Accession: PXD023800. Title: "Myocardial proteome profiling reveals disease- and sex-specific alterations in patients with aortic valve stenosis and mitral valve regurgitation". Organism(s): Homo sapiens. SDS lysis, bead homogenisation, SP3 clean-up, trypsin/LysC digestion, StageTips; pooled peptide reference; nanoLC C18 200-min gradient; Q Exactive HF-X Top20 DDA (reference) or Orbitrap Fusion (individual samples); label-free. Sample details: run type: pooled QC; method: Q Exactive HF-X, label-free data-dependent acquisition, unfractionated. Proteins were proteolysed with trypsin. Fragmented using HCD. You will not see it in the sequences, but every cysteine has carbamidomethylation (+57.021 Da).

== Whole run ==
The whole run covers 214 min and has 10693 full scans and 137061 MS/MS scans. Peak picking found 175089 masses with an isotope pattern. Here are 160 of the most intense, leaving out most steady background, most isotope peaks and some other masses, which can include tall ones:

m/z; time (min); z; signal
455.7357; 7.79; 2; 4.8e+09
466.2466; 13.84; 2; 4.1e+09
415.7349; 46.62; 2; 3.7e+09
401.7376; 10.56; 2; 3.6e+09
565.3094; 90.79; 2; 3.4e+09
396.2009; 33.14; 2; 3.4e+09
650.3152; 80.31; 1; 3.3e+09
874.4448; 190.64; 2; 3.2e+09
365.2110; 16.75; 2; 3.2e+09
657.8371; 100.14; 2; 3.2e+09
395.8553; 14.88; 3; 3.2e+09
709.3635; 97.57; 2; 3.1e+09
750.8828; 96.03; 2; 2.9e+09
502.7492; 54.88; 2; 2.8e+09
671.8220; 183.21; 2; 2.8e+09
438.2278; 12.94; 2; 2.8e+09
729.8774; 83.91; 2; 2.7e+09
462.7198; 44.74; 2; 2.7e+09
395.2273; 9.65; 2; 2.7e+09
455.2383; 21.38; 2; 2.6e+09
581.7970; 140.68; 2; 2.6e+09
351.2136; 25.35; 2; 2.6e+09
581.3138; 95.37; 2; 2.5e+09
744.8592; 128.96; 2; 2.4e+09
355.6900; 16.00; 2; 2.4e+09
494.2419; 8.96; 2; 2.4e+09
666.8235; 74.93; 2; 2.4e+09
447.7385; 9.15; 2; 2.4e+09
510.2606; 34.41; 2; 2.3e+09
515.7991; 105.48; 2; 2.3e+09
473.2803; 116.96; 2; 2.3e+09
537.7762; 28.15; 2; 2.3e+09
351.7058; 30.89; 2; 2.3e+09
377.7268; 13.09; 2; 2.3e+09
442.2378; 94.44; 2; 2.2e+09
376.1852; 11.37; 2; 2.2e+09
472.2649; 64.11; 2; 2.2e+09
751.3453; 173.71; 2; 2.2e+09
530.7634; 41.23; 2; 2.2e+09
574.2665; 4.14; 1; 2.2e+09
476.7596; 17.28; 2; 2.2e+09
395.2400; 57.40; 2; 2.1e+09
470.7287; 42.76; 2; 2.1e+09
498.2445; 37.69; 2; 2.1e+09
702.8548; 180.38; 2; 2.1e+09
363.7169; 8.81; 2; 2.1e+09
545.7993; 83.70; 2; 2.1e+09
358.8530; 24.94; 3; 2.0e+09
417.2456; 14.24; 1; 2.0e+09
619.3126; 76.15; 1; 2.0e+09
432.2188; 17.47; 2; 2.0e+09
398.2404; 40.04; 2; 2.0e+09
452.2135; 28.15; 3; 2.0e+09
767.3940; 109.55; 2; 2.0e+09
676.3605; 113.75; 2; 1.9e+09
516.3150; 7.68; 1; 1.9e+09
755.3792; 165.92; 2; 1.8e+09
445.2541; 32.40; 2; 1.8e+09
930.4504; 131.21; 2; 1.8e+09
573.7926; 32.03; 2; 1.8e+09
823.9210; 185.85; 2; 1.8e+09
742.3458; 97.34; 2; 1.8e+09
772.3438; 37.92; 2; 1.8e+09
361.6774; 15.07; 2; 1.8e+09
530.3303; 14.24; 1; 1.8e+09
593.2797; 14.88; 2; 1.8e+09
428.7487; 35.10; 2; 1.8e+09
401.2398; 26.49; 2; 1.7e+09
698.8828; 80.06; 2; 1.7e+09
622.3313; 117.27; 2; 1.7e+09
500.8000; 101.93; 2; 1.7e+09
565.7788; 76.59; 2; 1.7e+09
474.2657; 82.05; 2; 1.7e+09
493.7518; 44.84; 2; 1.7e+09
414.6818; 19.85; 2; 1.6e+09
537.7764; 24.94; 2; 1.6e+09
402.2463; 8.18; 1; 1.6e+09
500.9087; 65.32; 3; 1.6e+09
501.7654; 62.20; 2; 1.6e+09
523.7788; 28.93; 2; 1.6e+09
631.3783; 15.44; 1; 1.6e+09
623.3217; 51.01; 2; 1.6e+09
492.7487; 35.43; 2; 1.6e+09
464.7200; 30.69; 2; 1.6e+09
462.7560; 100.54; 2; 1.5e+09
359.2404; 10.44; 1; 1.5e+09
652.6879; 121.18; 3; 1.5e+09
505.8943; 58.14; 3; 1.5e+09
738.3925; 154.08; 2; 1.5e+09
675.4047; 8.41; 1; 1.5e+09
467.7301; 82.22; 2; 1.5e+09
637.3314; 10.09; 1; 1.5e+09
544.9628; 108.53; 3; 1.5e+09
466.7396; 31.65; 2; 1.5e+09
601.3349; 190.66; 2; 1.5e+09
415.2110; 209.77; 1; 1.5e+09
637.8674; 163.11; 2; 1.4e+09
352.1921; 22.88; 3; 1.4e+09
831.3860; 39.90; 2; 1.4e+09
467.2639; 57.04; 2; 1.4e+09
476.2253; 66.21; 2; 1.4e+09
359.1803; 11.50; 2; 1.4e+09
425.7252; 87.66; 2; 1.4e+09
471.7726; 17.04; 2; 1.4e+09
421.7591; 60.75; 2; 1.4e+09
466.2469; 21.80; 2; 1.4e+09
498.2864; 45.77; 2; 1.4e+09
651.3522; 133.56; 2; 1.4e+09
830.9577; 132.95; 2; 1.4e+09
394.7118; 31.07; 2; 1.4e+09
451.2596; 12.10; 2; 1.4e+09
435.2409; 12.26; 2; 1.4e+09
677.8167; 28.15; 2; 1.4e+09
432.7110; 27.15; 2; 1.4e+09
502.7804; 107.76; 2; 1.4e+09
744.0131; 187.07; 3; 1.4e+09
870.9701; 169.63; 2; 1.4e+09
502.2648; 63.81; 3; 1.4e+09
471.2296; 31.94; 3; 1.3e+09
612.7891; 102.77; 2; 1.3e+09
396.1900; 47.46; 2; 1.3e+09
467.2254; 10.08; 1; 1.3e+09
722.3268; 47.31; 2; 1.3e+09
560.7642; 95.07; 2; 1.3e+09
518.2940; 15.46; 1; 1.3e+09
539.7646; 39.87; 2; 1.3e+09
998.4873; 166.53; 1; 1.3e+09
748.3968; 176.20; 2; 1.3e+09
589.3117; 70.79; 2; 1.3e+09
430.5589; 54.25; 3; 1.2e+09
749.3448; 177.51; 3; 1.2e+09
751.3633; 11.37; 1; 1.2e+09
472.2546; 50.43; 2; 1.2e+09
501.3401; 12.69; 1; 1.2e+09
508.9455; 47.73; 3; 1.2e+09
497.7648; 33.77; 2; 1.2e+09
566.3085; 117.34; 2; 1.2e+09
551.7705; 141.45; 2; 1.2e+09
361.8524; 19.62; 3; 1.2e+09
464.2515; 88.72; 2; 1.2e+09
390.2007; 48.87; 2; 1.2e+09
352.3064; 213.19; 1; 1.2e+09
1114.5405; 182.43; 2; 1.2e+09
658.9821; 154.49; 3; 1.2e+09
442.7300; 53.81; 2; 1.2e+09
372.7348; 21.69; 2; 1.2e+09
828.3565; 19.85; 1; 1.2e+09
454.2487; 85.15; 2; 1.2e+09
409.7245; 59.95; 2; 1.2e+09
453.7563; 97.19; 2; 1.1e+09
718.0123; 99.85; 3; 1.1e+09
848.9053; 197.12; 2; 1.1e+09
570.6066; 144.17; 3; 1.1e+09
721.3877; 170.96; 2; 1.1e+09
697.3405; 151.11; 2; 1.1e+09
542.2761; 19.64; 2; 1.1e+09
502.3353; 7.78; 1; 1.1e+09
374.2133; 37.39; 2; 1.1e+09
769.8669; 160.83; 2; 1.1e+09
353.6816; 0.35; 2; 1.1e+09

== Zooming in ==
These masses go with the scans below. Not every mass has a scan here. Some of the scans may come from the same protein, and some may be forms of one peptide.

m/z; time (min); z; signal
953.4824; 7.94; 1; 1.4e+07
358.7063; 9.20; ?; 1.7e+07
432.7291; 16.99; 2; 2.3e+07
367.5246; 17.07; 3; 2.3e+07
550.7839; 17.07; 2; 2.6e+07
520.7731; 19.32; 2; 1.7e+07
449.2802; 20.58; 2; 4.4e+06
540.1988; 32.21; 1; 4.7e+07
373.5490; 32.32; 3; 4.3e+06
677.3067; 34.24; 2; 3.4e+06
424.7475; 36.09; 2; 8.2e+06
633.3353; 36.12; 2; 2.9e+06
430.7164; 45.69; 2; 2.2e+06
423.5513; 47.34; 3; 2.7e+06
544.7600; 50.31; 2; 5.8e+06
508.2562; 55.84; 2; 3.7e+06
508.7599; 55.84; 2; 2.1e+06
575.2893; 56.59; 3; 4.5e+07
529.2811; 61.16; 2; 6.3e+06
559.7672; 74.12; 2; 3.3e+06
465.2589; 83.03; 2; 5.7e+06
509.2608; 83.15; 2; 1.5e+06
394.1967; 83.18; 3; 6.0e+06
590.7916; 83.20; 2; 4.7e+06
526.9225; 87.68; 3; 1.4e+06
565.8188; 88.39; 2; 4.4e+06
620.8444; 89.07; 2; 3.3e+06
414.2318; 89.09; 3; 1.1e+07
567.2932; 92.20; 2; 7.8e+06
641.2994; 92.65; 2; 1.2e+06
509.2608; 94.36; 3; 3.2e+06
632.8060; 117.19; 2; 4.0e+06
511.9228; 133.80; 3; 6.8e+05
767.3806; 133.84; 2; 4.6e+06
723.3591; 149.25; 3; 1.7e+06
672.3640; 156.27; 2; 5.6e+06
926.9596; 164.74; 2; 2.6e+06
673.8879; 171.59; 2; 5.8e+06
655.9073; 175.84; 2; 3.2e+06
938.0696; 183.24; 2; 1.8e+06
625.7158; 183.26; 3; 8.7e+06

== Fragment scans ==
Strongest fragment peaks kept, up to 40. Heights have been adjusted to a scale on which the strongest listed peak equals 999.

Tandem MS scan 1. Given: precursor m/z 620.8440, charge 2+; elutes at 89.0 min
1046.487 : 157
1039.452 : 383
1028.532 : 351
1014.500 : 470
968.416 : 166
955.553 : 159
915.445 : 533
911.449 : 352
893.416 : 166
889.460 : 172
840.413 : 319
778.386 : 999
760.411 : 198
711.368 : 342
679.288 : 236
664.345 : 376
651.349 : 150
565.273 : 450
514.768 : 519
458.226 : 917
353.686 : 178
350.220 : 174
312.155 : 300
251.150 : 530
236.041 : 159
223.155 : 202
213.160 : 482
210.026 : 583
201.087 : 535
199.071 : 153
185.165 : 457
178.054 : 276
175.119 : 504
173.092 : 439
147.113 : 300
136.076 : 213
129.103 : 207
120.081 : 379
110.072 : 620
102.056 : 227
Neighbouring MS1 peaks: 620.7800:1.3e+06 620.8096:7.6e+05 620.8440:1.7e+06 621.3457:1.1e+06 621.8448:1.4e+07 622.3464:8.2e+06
Peptide: LVLHNVGFADR
P(correct): 0.99
Other contenders: -
Fragment ions: 778.386 y7, 458.226 y8++, 110.072 imm(H), 915.445 y8, 251.150 internal LH, 514.768 y9++, 175.119 y1, 213.160 b2, 185.165 a2, 565.273 y5, 120.081 imm(F), 664.345 y6, 1028.532 y9, 223.155 internal LH-CO, 350.220 internal VLH

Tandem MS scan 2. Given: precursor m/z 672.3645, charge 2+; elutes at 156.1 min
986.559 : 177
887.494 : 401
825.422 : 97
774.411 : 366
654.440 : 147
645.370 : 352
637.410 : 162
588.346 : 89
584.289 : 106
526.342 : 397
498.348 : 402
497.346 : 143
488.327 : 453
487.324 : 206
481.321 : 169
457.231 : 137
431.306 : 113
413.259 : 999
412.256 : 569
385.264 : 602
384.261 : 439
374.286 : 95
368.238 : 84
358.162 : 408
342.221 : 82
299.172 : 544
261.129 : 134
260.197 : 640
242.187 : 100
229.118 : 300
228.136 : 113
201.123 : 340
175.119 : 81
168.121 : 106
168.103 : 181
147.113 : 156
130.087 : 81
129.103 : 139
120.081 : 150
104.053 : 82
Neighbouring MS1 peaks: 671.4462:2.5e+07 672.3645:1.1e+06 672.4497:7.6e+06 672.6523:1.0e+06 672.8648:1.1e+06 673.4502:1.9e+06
Peptide: DLEVLEGGAATLR
P(correct): 0.99
Other contenders: -
Fragment ions: 358.162 b3, 887.494 y9, 774.411 y8, 645.370 y7, 201.123 a2, 229.118 b2, 986.559 y10, 457.231 b4, 588.346 y6, 175.119 y1

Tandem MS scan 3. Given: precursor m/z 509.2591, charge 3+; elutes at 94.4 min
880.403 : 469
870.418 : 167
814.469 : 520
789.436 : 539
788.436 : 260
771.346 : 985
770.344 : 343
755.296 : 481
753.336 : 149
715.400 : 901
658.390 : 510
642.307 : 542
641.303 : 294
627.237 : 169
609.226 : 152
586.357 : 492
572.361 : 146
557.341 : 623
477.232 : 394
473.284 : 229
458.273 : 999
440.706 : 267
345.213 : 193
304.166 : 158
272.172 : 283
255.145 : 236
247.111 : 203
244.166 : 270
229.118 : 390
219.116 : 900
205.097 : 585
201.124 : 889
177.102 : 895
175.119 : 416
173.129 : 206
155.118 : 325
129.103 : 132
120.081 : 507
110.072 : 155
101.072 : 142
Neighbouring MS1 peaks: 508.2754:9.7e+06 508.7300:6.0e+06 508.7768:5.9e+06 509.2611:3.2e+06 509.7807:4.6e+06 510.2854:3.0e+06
Peptide: DDHTSAQLTVSVPR
P(correct): 0.99
Other contenders: -
Fragment ions: 458.273 y4, 557.341 y5, 658.390 y6, 755.296 b7, 175.119 y1, 272.172 y2, 255.145 y2-NH3, 627.237 b6, 110.072 imm(H), 609.226 b6-H2O, 101.072 imm(Q)
Probably co-isolated: GFVEIQTPK (2+, m/z 509.78): 205.097 b2, 244.166 y2, 304.166 b3, 345.213 y3, 586.357 y5, 715.400 y6, 814.469 y7

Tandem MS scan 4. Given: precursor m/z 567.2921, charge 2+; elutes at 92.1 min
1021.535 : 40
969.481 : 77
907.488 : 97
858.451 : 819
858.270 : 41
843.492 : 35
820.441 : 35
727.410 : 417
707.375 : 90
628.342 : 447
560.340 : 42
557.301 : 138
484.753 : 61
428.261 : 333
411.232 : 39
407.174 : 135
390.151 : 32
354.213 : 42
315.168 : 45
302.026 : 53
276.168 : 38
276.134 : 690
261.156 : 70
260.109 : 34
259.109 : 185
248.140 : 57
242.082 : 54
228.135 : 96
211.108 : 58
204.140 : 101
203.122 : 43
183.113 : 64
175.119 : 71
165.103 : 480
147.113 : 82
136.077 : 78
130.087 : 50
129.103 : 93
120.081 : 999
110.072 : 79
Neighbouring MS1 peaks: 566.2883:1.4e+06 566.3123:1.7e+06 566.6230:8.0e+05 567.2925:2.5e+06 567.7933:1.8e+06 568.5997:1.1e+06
Peptide: FQMVAEGPVR
P(correct): 0.99
Other contenders: -
Fragment ions: 120.081 imm(F), 858.451 y8, 276.134 b2, 628.342 y6, 727.410 y7, 428.261 y4, 259.109 b2-NH3, 557.301 y5, 407.174 b3, 969.481 y9-NH3, 175.119 y1, 484.753 y9-H2O++, 248.140 a2, 354.213 y3-NH3, 411.232 y4-NH3, 390.151 b3-NH3
Probably co-isolated: LNSLM[Oxidation]SLVNK (2+, m/z 567.81): 147.113 y1, 228.135 b2, 261.156 y2, 315.168 b3, 560.340 y5, 707.375 y6, 907.488 y8, 1021.535 y9

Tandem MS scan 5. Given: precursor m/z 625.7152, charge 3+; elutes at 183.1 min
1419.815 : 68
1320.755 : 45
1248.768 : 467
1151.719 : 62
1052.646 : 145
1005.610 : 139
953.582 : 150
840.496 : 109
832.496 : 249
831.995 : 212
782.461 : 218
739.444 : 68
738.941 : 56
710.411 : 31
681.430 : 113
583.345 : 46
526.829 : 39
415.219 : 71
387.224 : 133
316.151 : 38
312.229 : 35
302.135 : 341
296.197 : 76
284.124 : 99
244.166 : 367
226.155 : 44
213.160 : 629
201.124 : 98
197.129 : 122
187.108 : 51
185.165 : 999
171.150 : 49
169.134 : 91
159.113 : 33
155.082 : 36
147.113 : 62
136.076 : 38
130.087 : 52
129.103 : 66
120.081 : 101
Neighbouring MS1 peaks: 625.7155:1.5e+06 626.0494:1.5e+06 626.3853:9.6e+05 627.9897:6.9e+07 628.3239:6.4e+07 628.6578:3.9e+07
Peptide: LVVSDIPVVLTRPLEPK
P(correct): 0.99
Other contenders: -
Fragment ions: 185.165 a2, 213.160 b2, 1248.768 y11, 244.166 y2, 302.135 internal VSD, 832.496 y15++ 13C, 782.461 y14++, 831.995 y15++, 953.582 y8, 1052.646 y9, 197.129 internal PV, 681.430 y12++, 840.496 y7, 284.124 internal VSD-H2O, 169.134 internal PV-CO, 296.197 internal PVV, 415.219 internal VSDI, 739.444 y6, 129.103 y1-H2O, 1151.719 y10, 147.113 y1, 738.941 y13++, 130.087 y1-NH3, 187.108 y3++, 583.345 y5, 226.155 y2-H2O, 526.829 y9++, 316.151 internal SDI, 312.229 b3

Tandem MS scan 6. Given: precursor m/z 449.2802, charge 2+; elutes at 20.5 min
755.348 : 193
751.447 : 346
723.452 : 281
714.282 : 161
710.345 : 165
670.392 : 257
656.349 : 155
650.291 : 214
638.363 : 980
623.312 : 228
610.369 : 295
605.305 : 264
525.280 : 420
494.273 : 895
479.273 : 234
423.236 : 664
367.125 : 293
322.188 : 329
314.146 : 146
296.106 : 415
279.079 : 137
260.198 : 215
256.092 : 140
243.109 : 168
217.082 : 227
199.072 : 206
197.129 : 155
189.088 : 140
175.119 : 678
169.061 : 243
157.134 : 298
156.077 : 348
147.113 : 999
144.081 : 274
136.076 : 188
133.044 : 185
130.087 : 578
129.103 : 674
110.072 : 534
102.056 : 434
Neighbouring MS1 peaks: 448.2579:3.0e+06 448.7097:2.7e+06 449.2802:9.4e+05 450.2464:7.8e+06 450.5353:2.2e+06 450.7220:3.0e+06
Peptide: ERPAAIIK
P(correct): 0.40
Other contenders: -
Fragment ions: 147.113 y1, 638.363 b6, 129.103 y1-H2O, 130.087 y1-NH3, 102.056 a1, 525.280 b5, 751.447 b7, 610.369 a6, 723.452 a7, 260.198 y2

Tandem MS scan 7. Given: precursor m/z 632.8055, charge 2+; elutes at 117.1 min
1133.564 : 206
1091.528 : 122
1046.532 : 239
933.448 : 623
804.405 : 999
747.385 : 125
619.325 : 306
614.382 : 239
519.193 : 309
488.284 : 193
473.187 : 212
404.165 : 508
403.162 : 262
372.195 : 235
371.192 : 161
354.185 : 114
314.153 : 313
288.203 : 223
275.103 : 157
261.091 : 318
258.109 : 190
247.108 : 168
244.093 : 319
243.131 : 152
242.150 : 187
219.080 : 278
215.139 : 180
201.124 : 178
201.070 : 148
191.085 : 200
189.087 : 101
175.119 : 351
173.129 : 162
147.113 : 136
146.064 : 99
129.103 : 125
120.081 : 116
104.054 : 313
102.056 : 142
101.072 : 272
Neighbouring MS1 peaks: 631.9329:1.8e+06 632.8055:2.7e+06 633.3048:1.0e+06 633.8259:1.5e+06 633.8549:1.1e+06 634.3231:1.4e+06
Peptide: MSLEGQMAELR
P(correct): 0.99
Other contenders: -
Fragment ions: 804.405 y7, 933.448 y8, 175.119 y1, 104.054 imm(M), 314.153 b3-H2O, 619.325 y5, 219.080 b2, 101.072 imm(Q), 1046.532 y9, 288.203 y2, 1133.564 y10, 191.085 a2, 488.284 y4, 201.124 internal SL, 173.129 internal SL-CO, 201.070 b2-H2O, 102.056 imm(E), 747.385 y6

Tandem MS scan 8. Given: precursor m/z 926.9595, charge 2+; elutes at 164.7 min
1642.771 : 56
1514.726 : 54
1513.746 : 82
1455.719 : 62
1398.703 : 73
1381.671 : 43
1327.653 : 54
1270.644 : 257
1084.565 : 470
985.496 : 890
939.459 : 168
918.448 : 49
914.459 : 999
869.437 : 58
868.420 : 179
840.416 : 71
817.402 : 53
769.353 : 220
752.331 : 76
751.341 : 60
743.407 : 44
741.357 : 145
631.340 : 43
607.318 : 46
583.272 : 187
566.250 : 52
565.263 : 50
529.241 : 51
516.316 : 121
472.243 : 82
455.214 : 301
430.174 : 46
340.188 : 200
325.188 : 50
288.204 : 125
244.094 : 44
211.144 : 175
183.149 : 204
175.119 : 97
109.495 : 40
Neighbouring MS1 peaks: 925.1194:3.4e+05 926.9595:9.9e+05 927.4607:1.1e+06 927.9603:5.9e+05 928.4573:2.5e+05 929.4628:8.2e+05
Peptide: PLEDQWVAPGEDVELR
P(correct): 0.99
Other contenders: -
Fragment ions: 914.459 y8, 985.496 y9, 1084.565 y10, 455.214 b4, 1270.644 y11, 769.353 b6, 183.149 a2, 340.188 b3, 583.272 b5, 868.420 b7, 211.144 b2, 939.459 b8, 741.357 a6, 288.204 y2, 516.316 y4, 175.119 y1, 752.331 b6-NH3, 1398.703 y12, 751.341 b6-H2O, 1642.771 y14, 817.402 y7, 566.250 b5-NH3, 529.241 internal DQWV, 565.263 b5-H2O, 325.188 internal VAPG, 918.448 parent-NH3++, 430.174 internal DQW, 244.094 internal DQ, 1381.671 y12-NH3, 631.340 y5

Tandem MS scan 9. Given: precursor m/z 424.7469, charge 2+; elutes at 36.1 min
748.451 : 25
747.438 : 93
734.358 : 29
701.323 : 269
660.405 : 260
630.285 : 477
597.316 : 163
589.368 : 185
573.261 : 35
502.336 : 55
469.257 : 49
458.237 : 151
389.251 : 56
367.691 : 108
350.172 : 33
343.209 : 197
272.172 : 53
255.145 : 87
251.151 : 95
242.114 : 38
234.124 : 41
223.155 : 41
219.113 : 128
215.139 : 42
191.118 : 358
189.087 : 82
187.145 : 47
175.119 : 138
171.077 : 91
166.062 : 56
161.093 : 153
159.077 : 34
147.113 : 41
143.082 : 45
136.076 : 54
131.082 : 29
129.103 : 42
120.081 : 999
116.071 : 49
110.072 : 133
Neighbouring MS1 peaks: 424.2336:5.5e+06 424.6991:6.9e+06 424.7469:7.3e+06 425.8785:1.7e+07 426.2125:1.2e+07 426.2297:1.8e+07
Peptide: TSASLTIR
P(correct): 0.98
Other contenders: -
Fragment ions: 660.405 y6, 589.368 y5, 161.093 a2, 175.119 y1, 747.438 y7, 171.077 b2-H2O, 189.087 b2, 389.251 y3, 502.336 y4, 242.114 b3-H2O

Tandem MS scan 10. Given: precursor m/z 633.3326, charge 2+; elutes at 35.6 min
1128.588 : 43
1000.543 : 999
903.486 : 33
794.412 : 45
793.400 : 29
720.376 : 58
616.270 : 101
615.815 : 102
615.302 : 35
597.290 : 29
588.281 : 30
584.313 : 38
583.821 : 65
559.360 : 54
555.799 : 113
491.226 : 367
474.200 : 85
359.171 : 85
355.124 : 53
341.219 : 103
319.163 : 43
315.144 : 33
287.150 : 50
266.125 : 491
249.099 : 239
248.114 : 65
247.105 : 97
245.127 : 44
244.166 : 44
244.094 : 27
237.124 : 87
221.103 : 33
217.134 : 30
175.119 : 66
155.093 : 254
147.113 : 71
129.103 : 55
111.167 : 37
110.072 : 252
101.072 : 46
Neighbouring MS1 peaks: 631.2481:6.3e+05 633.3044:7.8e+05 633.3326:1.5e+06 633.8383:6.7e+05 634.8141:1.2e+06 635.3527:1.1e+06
Peptide: HQPSQEGLTLR
P(correct): 0.99
Other contenders: -
Fragment ions: 1000.543 y9, 266.125 b2, 110.072 imm(H), 249.099 b2-NH3, 555.799 y10-H2O++, 175.119 y1, 248.114 b2-H2O, 559.360 y5, 101.072 imm(Q), 1128.588 y10, 903.486 y8

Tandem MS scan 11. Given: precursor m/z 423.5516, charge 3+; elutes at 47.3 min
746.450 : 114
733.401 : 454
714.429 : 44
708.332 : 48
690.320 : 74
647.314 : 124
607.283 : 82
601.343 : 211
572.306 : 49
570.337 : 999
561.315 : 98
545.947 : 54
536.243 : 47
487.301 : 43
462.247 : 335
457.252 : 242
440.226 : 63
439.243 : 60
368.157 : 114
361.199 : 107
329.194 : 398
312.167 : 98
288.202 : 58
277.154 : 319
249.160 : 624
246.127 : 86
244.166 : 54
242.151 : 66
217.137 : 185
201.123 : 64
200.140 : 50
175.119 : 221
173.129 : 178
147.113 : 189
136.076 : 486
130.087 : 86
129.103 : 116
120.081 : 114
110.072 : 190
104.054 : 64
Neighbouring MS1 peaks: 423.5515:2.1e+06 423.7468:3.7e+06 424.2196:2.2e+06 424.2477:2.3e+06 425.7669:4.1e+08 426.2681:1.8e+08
Peptide: TEHPAATVTWR
P(correct): 0.99
Other contenders: -
Fragment ions: 733.401 y6, 462.247 y3, 175.119 y1, 110.072 imm(H), 368.157 b3, 361.199 y2, 561.315 y4, 607.283 b6, 690.320 b7-H2O, 708.332 b7, 536.243 b5

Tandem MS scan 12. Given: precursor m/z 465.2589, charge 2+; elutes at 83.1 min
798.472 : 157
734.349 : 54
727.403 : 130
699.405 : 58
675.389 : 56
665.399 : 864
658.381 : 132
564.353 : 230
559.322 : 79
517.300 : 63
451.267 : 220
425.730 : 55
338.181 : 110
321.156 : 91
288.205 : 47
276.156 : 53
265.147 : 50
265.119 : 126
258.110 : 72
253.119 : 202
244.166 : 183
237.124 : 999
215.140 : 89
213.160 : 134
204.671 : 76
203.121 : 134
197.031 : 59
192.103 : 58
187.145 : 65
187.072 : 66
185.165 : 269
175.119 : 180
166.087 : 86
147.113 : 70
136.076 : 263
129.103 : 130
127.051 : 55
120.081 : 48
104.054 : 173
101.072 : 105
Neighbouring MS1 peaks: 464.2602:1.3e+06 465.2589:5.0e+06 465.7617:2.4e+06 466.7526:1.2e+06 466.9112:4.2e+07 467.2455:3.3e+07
Peptide: TYTLIYR
P(correct): 0.99
Other contenders: -
Fragment ions: 237.124 a2, 665.399 y5, 136.076 imm(Y), 564.353 y4, 451.267 y3, 175.119 y1, 265.119 b2, 338.181 y2, 321.156 y2-NH3, 215.140 internal TL, 187.145 internal TL-CO

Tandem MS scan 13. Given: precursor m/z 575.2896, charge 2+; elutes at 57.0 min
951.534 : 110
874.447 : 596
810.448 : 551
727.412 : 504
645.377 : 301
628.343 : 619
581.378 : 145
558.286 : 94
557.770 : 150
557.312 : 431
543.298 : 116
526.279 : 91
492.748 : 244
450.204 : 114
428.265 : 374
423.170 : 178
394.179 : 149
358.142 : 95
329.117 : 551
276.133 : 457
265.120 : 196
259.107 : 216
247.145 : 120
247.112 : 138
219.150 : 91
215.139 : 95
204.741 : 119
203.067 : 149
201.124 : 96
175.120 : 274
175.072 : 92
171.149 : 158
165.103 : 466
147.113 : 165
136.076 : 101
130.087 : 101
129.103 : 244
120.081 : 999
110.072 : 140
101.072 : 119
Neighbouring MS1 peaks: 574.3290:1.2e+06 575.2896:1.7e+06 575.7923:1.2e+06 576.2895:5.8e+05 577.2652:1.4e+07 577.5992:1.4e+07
Compared with scan 4, this peptide measures about 15.99 Da heavier. Shared peaks include scan 4's b2, y1, y4, y6 and y7. Shifted by that mass: scan 4's b3 to 423.170, y8 to 874.447.
Peptide: FQM[Oxidation]VAEGPVR
P(correct): 0.99
Other contenders: -
Fragment ions: 120.081 imm(F), 628.343 y6, 874.447 y8, 810.448 y8-CH4SO, 727.412 y7, 276.133 b2, 428.265 y4, 175.120 y1, 492.748 y9-H2O++, 259.107 b2-NH3, 423.170 b3, 247.112 internal M[Oxidation]V, 101.072 imm(Q)

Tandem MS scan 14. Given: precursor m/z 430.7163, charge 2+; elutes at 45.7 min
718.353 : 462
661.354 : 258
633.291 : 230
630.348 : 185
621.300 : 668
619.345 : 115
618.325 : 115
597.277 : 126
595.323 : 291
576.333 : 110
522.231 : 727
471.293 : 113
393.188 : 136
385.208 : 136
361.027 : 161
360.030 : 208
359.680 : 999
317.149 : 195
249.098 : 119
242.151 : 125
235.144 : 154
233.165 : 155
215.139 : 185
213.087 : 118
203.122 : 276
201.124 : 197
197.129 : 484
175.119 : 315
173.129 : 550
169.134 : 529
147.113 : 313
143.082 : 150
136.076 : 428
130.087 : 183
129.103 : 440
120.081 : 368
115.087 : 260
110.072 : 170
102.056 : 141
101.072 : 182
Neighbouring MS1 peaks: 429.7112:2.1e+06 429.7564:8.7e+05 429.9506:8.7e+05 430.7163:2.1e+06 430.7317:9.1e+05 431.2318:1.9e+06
Peptide: AAPVEW[Dioxidation]R
P(correct): 0.90
Other contenders: -
Fragment ions: 359.680 y5++, 522.231 y3, 621.300 y4, 718.353 y5, 175.119 y1, 115.087 a2, 143.082 b2, 102.056 imm(E), 393.188 y2

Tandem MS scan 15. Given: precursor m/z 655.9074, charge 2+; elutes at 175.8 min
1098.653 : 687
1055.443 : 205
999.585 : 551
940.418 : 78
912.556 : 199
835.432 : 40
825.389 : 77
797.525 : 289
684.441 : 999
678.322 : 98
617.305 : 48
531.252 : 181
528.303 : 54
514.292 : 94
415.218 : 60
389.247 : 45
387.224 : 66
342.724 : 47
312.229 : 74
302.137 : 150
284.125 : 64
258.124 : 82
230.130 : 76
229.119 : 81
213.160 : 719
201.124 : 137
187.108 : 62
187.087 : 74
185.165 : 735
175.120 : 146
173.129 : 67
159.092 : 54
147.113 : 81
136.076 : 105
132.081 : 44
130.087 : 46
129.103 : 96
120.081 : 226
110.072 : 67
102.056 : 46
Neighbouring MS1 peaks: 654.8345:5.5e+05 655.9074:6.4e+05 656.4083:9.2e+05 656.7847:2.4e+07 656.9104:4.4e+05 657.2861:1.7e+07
Against scan 5, this peptide measures about 564.32 Da lighter. Recurring here: scan 5's b2 and b3. Shifted by that mass: that scan's y6 to 175.120 (y1 here), y11 to 684.441 (y6 here).
Peptide: LVVSDIPVVLTR
P(correct): 0.99
Other contenders: -
Fragment ions: 684.441 y6, 185.165 a2, 213.160 b2, 1098.653 y10, 999.585 y9, 797.525 y7, 912.556 y8, 302.137 internal VSD, 175.120 y1, 201.124 internal DI-CO, 514.292 b5, 229.119 internal DI, 312.229 b3, 284.125 internal VSD-H2O, 187.108 internal VS, 415.218 internal VSDI, 342.724 y6++, 389.247 y3

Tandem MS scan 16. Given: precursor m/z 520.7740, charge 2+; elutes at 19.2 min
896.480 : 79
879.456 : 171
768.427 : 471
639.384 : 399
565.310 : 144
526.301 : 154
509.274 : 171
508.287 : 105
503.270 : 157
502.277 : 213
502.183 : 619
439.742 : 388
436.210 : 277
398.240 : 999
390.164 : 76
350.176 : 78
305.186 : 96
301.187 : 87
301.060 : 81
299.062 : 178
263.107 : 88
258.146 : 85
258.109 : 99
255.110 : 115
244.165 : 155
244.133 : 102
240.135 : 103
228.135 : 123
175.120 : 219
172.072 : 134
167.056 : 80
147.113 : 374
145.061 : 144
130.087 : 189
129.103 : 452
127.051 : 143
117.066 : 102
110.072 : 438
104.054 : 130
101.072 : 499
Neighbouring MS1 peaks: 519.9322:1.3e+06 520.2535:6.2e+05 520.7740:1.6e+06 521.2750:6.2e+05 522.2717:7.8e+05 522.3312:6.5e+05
Peptide: GSQELQPGPK
P(correct): 0.99
Other contenders: -
Fragment ions: 398.240 y4, 101.072 imm(Q), 768.427 y7, 129.103 y1-H2O, 639.384 y6, 439.742 y8-H2O++, 147.113 y1, 130.087 y1-NH3, 509.274 y5-NH3, 879.456 y8-NH3, 244.165 y2, 526.301 y5, 145.061 b2, 127.051 b2-H2O, 255.110 b3-H2O, 117.066 a2, 258.109 internal QE, 301.187 y3, 896.480 y8

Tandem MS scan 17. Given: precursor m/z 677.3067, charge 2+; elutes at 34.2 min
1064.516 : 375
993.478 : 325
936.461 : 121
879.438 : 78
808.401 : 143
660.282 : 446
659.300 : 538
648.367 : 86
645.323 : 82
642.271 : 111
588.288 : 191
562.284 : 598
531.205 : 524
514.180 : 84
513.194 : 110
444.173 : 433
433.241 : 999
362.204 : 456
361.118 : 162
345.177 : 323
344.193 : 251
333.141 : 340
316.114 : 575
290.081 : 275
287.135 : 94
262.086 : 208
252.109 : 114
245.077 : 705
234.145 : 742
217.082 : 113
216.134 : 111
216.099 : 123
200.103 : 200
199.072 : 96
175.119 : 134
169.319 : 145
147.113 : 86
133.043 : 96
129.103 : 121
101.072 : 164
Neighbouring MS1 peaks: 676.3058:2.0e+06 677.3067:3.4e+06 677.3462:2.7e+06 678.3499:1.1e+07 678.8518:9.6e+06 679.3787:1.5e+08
Peptide: CEAGGACSSSIVR
P(correct): 0.90
Other contenders: -
Fragment ions: 1064.516 y11, 993.478 y10, 290.081 b2, 262.086 a2, 361.118 b3, 808.401 y7, 175.119 y1, 936.461 y9, 133.043 a1, 648.367 y6, 879.438 y8

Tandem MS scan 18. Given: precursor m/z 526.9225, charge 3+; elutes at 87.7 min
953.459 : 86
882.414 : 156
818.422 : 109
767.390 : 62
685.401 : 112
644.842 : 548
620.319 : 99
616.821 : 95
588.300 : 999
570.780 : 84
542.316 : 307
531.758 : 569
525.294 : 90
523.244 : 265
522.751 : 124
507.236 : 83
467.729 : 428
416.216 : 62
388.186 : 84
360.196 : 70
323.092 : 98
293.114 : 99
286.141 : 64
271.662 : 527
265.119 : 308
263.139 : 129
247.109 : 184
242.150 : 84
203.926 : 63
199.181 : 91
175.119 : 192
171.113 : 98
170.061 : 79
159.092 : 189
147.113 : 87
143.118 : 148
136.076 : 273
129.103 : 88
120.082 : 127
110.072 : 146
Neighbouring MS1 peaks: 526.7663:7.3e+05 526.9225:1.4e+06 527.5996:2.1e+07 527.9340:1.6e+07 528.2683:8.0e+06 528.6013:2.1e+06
Peptide: WCYGNNVLRPGDK
P(correct): 0.90
Other contenders: -
Fragment ions: 136.076 imm(Y), 159.092 imm(W), 685.401 y6, 616.821 y11++, 129.103 y1-H2O, 147.113 y1, 416.216 y4

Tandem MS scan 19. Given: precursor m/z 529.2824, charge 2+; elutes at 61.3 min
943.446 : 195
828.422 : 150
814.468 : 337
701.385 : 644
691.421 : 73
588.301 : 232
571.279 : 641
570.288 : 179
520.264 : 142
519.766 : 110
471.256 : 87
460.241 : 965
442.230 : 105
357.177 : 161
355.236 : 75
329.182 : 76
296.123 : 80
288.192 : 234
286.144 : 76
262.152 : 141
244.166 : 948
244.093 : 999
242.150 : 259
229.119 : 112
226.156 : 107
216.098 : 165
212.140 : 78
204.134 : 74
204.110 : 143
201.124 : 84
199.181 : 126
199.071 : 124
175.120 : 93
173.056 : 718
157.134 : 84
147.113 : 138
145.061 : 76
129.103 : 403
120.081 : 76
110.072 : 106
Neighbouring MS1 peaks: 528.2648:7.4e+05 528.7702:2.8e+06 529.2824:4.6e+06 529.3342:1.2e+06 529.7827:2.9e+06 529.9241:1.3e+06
Peptide: DGALLQPSEK
P(correct): 0.99
Other contenders: -
Fragment ions: 244.093 b3, 460.241 y4, 173.056 b2, 701.385 y6, 129.103 y1-H2O, 814.468 y7, 242.150 internal LQ, 588.301 y5, 570.288 y5-H2O, 216.098 a3, 357.177 b4, 147.113 y1, 442.230 y4-H2O, 329.182 a4, 145.061 a2, 355.236 internal LLQ

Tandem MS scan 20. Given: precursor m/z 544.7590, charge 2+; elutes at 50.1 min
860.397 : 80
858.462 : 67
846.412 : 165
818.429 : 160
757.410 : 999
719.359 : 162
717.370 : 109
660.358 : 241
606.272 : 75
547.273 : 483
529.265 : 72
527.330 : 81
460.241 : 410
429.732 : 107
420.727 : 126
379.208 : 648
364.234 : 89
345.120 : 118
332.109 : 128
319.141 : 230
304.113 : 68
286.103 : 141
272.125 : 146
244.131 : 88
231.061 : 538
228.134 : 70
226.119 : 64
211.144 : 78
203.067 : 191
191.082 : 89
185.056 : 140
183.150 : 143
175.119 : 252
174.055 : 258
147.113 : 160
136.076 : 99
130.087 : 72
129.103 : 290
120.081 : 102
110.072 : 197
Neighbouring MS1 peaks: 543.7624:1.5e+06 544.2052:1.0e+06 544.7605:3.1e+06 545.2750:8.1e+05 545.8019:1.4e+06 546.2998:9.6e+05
Peptide: DDTPLSPSEK
P(correct): 0.99
Other contenders: -
Fragment ions: 757.410 y7, 379.208 y7++, 231.061 b2, 547.273 y5, 460.241 y4, 129.103 y1-H2O, 660.358 y6, 203.067 a2, 147.113 y1, 272.125 internal SPS, 183.150 internal PL-CO, 332.109 b3, 420.727 y8-H2O++, 429.732 y8++, 211.144 internal PL, 130.087 y1-NH3, 529.265 y5-H2O, 304.113 a3, 858.462 y8

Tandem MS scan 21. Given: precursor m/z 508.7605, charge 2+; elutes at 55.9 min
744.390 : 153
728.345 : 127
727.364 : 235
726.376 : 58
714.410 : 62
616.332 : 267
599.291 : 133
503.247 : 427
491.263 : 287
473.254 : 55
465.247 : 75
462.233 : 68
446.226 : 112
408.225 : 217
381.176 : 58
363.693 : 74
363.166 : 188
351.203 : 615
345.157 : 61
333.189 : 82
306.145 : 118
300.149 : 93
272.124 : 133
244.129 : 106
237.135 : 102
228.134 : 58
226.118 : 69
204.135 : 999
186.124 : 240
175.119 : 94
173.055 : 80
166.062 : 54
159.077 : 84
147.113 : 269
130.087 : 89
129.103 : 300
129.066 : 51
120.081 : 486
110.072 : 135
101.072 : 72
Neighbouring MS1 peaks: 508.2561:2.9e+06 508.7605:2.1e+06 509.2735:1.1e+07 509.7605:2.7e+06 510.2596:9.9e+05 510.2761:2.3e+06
Peptide: DGVQLGPSDK as its M+1 isotope
P(correct): 0.99
Other contenders: -
Fragment ions: 503.247 y5, 129.103 y1-H2O, 147.113 y1, 616.332 y6, 727.364 y7-NH3, 744.390 y7, 272.124 b3, 446.226 y4, 244.129 a3, 130.087 y1-NH3, 173.055 b2, 363.693 y7-H2O++, 101.072 imm(Q), 726.376 y7-H2O

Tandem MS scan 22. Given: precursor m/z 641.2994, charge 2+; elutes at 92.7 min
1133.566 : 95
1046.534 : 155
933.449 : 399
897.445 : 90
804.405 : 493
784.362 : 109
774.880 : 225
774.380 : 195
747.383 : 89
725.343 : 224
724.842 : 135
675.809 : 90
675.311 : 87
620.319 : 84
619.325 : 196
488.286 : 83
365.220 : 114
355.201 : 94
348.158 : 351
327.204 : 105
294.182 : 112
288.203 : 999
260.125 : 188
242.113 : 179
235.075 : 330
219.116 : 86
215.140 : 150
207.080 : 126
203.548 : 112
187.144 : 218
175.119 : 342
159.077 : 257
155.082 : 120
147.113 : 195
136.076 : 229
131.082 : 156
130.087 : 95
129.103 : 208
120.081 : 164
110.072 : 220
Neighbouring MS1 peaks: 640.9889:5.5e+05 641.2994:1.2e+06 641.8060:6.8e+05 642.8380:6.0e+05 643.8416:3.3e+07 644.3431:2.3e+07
Peptide: M[Oxidation]SLEGQMAELR as its M+1 isotope
P(correct): 0.90
Other contenders: -
Fragment ions: 288.203 y2, 804.405 y7, 933.449 y8, 348.158 b3, 175.119 y1, 235.075 b2, 619.325 y5, 1046.534 y9, 207.080 a2, 1133.566 y10, 747.383 y6, 488.286 y4

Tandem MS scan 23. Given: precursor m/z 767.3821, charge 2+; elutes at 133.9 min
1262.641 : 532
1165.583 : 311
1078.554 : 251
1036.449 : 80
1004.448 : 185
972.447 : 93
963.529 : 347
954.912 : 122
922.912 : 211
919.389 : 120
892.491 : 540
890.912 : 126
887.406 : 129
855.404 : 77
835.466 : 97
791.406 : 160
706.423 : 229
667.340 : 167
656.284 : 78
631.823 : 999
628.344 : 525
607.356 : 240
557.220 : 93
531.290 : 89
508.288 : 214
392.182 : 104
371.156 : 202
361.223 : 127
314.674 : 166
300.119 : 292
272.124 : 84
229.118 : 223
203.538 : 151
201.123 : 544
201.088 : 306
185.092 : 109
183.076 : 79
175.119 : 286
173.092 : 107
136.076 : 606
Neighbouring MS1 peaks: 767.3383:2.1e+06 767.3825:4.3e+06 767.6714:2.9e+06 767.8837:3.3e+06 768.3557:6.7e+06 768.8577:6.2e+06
Peptide: EAAPSDAGEVVFSVR
P(correct): 0.99
Other contenders: -
Fragment ions: 631.823 y12++, 201.123 internal EV-CO, 892.491 y8, 1262.641 y12, 963.529 y9, 1165.583 y11, 201.088 b2, 300.119 internal PSD, 175.119 y1, 1078.554 y10, 607.356 y5, 706.423 y6, 229.118 internal EV, 508.288 y4, 371.156 internal APSD, 667.340 y13++, 361.223 y3, 185.092 internal PS, 173.092 a2, 835.466 y7, 557.220 internal PSDAGE, 272.124 b3, 183.076 b2-H2O

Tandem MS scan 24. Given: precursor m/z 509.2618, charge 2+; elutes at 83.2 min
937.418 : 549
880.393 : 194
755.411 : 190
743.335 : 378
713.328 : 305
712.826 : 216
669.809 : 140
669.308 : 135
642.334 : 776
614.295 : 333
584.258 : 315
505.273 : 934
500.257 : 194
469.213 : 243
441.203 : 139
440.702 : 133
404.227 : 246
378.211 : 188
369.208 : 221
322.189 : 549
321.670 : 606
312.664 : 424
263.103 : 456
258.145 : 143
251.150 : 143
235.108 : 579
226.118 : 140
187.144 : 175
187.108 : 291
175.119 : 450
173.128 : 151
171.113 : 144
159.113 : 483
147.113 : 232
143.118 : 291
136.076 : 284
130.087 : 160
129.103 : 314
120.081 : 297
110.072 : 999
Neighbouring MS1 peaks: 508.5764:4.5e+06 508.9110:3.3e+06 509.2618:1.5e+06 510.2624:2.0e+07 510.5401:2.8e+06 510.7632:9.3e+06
Peptide: DFLHTAGTR
P(correct): 0.99
Other contenders: -
Fragment ions: 110.072 imm(H), 505.273 y5, 642.334 y6, 321.670 y6++, 235.108 a2, 263.103 b2, 175.119 y1, 312.664 y6-H2O++, 614.295 b5, 120.081 imm(F), 404.227 y4, 369.208 y7-H2O++, 500.257 parent-H2O++, 755.411 y7, 378.211 y7++, 251.150 internal LH

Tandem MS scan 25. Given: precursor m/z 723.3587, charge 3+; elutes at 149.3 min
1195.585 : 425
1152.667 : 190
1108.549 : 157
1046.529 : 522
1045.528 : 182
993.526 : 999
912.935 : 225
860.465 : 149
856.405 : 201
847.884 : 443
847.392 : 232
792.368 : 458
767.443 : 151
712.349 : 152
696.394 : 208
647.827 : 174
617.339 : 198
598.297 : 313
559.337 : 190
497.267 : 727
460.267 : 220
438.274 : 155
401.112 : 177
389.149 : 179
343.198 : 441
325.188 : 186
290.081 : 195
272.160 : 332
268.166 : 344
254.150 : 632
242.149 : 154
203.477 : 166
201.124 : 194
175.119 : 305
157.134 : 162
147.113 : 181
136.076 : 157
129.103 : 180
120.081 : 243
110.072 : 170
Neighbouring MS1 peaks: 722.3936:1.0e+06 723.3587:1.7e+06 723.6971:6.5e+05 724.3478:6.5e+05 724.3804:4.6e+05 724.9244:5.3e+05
Peptide: GTLALQCEVSDPEAHVVWR as its M+1 isotope
P(correct): 0.99
Other contenders: -
Fragment ions: 993.526 y8, 497.267 y8++, 254.150 b3-H2O, 1046.529 y18-H2O++, 792.368 y13++, 847.884 y14-NH3++, 343.198 b4, 1195.585 y10, 272.160 b3, 598.297 y10++, 175.119 y1, 847.392 y14-H2O++, 912.935 y15++, 460.267 y3, 696.394 y5, 856.405 y14++, 290.081 internal CE, 559.337 y4, 325.188 b4-H2O, 389.149 internal CEV, 647.827 y11++, 110.072 imm(H), 1108.549 y9, 438.274 b5-H2O, 242.149 internal LQ, 712.349 y12++

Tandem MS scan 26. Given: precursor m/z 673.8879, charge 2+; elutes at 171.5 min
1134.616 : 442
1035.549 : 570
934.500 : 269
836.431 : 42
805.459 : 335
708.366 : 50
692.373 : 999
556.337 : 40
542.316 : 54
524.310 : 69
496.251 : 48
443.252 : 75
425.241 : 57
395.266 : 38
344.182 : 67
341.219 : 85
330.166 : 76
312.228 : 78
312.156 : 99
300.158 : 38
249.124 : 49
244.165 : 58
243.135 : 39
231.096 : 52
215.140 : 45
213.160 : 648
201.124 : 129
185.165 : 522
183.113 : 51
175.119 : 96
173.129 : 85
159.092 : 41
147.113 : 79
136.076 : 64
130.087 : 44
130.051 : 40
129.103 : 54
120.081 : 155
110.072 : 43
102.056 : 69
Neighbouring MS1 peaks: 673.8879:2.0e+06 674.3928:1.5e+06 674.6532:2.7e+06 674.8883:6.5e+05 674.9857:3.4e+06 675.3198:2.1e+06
Peptide: LVVTELPVSFSR
P(correct): 0.99
Other contenders: -
Fragment ions: 692.373 y6, 213.160 b2, 1035.549 y9, 185.165 a2, 1134.616 y10, 805.459 y7, 934.500 y8, 120.081 imm(F), 201.124 internal VT, 312.156 internal VTE-H2O, 175.119 y1, 173.129 internal VT-CO, 312.228 b3, 330.166 internal VTE, 443.252 internal VTEL, 524.310 b5-H2O, 102.056 imm(E), 344.182 internal TEL, 542.316 b5, 231.096 internal TE, 183.113 internal VT-H2O, 496.251 y4, 215.140 internal EL-CO, 243.135 internal EL, 395.266 b4-H2O

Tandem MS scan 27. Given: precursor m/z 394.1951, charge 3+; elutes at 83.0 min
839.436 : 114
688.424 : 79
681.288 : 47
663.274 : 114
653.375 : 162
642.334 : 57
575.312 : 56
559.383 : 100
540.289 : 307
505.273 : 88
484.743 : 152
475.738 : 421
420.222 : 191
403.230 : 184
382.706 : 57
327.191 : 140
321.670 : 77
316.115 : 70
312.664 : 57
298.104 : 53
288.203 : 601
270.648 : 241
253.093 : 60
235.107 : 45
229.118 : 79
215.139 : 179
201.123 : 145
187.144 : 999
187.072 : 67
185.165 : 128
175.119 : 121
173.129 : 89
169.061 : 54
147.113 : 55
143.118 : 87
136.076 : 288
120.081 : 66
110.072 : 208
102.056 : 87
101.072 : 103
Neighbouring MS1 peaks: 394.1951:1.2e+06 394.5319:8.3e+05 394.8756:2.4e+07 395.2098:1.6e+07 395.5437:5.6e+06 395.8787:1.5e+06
Relative to scan 24, this peptide measures about 163.05 Da heavier. The two peak together, so the shorter may have broken off the longer in the ion source. Shared peaks include scan 24's y1, y5, y6 and y6++.
Peptide: YDFLHTAGTR
P(correct): 0.90
Other contenders: -
Fragment ions: 136.076 imm(Y), 110.072 imm(H), 175.119 y1, 505.273 y5, 321.670 y6++, 120.081 imm(F), 312.664 y6-H2O++, 642.334 y6
Probably co-isolated: TLEGELHDLR (3+, m/z 394.87): 215.139 b2, 288.203 y2, 403.230 y3, 540.289 y4, 653.375 y5, 839.436 y7

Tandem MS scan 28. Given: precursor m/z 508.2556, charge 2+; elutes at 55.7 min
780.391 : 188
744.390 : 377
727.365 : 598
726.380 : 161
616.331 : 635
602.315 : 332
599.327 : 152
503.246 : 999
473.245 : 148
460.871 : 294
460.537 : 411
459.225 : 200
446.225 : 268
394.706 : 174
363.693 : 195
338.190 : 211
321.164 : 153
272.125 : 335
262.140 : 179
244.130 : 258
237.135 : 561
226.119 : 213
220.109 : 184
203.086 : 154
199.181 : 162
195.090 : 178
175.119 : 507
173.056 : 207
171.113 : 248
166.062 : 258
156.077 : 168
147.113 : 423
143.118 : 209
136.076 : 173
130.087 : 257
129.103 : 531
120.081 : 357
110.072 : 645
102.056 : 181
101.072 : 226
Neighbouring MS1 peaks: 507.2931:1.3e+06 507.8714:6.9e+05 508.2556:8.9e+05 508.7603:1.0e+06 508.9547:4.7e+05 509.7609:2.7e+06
Peptide: DGVQLGPSDK
P(correct): 0.99
Other contenders: -
Fragment ions: 503.246 y5, 616.331 y6, 727.365 y7-NH3, 129.103 y1-H2O, 147.113 y1, 744.390 y7, 272.125 b3, 446.225 y4, 244.130 a3, 130.087 y1-NH3, 171.113 internal LG, 101.072 imm(Q), 143.118 internal LG-CO, 173.056 b2, 363.693 y7-H2O++, 262.140 y2, 726.380 y7-H2O

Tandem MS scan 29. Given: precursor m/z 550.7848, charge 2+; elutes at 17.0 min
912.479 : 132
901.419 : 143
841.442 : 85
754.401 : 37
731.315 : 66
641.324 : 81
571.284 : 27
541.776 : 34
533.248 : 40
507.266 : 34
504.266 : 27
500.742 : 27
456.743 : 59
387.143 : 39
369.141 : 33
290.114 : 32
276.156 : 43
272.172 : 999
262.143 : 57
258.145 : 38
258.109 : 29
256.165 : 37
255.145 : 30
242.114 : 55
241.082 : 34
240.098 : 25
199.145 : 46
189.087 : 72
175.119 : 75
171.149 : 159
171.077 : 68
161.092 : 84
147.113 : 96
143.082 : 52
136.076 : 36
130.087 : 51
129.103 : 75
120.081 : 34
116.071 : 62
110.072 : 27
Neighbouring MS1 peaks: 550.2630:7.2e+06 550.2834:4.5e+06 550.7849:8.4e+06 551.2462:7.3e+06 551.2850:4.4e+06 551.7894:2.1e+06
Peptide: STASLHVEEK
P(correct): 0.99
Other contenders: -
Fragment ions: 912.479 y8, 147.113 y1, 841.442 y7, 161.092 a2, 641.324 y5, 129.103 y1-H2O, 189.087 b2, 171.077 b2-H2O, 456.743 y8++, 242.114 b3-H2O, 130.087 y1-NH3, 276.156 y2, 258.145 y2-H2O, 507.266 y9++, 541.776 parent-H2O++, 110.072 imm(H), 504.266 y4

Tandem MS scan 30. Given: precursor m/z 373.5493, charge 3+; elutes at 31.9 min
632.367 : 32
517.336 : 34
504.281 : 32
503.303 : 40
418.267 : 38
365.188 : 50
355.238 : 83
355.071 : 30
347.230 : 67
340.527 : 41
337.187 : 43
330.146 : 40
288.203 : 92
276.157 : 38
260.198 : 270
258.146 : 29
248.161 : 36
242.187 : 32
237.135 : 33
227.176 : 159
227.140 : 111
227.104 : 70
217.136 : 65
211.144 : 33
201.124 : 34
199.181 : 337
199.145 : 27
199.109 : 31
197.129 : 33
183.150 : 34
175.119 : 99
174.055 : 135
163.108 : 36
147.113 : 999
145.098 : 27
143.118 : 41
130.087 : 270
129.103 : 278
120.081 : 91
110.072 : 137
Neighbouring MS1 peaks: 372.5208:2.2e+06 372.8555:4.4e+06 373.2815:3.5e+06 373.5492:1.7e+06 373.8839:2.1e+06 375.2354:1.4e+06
Peptide: VHDLHVGITK
P(correct): 0.99
Other contenders: -
Fragment ions: 147.113 y1, 129.103 y1-H2O, 130.087 y1-NH3, 110.072 imm(H), 340.527 y9+++, 418.267 y4, 248.161 y2, 201.124 y4-NH3++, 517.336 y5, 237.135 b2

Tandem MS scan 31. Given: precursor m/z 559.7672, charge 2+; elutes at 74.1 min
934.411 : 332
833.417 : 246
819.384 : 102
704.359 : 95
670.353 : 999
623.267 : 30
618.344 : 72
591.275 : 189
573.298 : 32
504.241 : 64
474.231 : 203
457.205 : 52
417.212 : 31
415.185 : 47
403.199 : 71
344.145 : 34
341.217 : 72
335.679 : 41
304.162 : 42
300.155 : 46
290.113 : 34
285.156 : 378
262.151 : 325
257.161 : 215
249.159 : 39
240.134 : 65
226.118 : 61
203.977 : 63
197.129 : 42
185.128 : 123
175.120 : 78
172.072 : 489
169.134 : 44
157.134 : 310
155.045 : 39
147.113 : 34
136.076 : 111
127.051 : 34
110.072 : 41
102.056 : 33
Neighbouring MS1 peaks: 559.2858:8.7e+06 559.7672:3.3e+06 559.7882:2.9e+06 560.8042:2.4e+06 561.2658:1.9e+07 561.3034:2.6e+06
Peptide: ALDDLSAEER
P(correct): 0.90
Other contenders: -
Fragment ions: 934.411 y8, 157.134 a2, 591.275 y5, 185.128 b2, 819.384 y7, 704.359 y6, 175.120 y1, 504.241 y4, 415.185 b4, 300.155 b3, 304.162 y2, 344.145 internal LDD, 102.056 imm(E)

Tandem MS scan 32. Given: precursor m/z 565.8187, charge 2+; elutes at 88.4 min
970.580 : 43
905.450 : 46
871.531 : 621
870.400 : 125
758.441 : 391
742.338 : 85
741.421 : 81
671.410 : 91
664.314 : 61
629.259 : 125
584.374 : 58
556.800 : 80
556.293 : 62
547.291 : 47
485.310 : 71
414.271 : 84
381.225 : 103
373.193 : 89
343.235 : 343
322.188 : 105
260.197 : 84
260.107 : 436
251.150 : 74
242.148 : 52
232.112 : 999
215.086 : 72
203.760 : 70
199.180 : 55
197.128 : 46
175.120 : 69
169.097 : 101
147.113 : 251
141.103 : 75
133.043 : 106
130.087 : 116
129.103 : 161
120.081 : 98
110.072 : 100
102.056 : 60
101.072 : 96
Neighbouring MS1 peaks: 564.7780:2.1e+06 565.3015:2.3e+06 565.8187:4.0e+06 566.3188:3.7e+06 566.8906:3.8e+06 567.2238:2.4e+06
Peptide: CVLSSVAAPVK
P(correct): 0.99
Other contenders: -
Fragment ions: 232.112 a2, 871.531 y9, 260.107 b2, 758.441 y8, 343.235 y3, 147.113 y1, 129.103 y1-H2O, 130.087 y1-NH3, 133.043 a1, 169.097 internal AP, 671.410 y7, 373.193 b3, 414.271 y4, 741.421 y8-NH3, 141.103 internal AP-CO, 485.310 y5, 584.374 y6, 242.148 internal VAA, 197.128 internal PV

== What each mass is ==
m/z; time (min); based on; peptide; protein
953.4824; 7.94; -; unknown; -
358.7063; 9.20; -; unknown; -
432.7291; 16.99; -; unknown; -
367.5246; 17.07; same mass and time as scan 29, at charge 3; STASLHVEEK; OBSCN
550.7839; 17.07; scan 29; STASLHVEEK; OBSCN
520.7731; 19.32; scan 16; GSQELQPGPK; OBSCN
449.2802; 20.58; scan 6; ERPAAIIK (only a guess); OBSCN, if the peptide is right
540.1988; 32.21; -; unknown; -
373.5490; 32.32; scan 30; VHDLHVGITK; OBSCN
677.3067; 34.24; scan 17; CEAGGACSSSIVR; OBSCN
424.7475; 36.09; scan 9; TSASLTIR; OBSCN
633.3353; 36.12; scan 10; HQPSQEGLTLR; OBSCN
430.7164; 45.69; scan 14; AAPVEW[Dioxidation]R; OBSCN
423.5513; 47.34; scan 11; TEHPAATVTWR; OBSCN
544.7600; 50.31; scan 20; DDTPLSPSEK; OBSCN
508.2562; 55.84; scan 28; DGVQLGPSDK; OBSCN
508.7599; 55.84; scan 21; DGVQLGPSDK as its M+1 isotope; OBSCN
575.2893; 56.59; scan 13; FQM[Oxidation]VAEGPVR; OBSCN
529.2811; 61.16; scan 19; DGALLQPSEK; OBSCN
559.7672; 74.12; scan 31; ALDDLSAEER; OBSCN
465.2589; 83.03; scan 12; TYTLIYR; OBSCN
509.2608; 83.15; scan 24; DFLHTAGTR; OBSCN
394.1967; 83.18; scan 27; YDFLHTAGTR; OBSCN
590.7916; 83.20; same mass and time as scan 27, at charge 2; YDFLHTAGTR; OBSCN
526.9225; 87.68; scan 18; WCYGNNVLRPGDK; OBSCN
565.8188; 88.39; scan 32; CVLSSVAAPVK; OBSCN
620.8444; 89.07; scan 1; LVLHNVGFADR; OBSCN
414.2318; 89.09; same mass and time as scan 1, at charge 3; LVLHNVGFADR; OBSCN
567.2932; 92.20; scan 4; FQMVAEGPVR; OBSCN
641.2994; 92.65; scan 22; M[Oxidation]SLEGQMAELR as its M+1 isotope; OBSCN
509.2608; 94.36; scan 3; DDHTSAQLTVSVPR; OBSCN
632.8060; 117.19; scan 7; MSLEGQMAELR; OBSCN
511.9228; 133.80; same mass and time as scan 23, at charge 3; EAAPSDAGEVVFSVR; OBSCN
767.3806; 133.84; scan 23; EAAPSDAGEVVFSVR; OBSCN
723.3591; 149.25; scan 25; GTLALQCEVSDPEAHVVWR as its M+1 isotope; OBSCN
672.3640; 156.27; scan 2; DLEVLEGGAATLR; OBSCN
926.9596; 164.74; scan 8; PLEDQWVAPGEDVELR; OBSCN
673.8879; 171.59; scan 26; LVVTELPVSFSR; OBSCN
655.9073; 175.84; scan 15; LVVSDIPVVLTR; OBSCN
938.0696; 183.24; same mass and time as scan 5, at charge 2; LVVSDIPVVLTRPLEPK; OBSCN
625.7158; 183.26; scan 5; LVVSDIPVVLTRPLEPK; OBSCN

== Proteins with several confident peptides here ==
- Scans 1, 2, 3, 4, 5, 7, 8, 9, 10, 11, 12, 13, 14, 15, 16, 17, 18, 19, 20, 21, 22, 23, 24, 25, 26, 27, 28, 29, 30, 31 and 32: 28 peptides of Obscurin (OBSCN, Q5VST9). These scans cover residues 1854-1863, 1884-1897, 1934-1943, 2044-2054, 2159-2170, 2254-2260, 2325-2334, 2462-2478, 2504-2513, 2516-2526, 2652-2680, 2682-2701, 2731-2740, 2798-2812, 2832-2847, 2905-2914, 2939-2949, 2961-2971, 3167-3179, 3193-3229, 3300-3306 and 3351-3358 of its 7968 residues. Scan 6 may belong here too.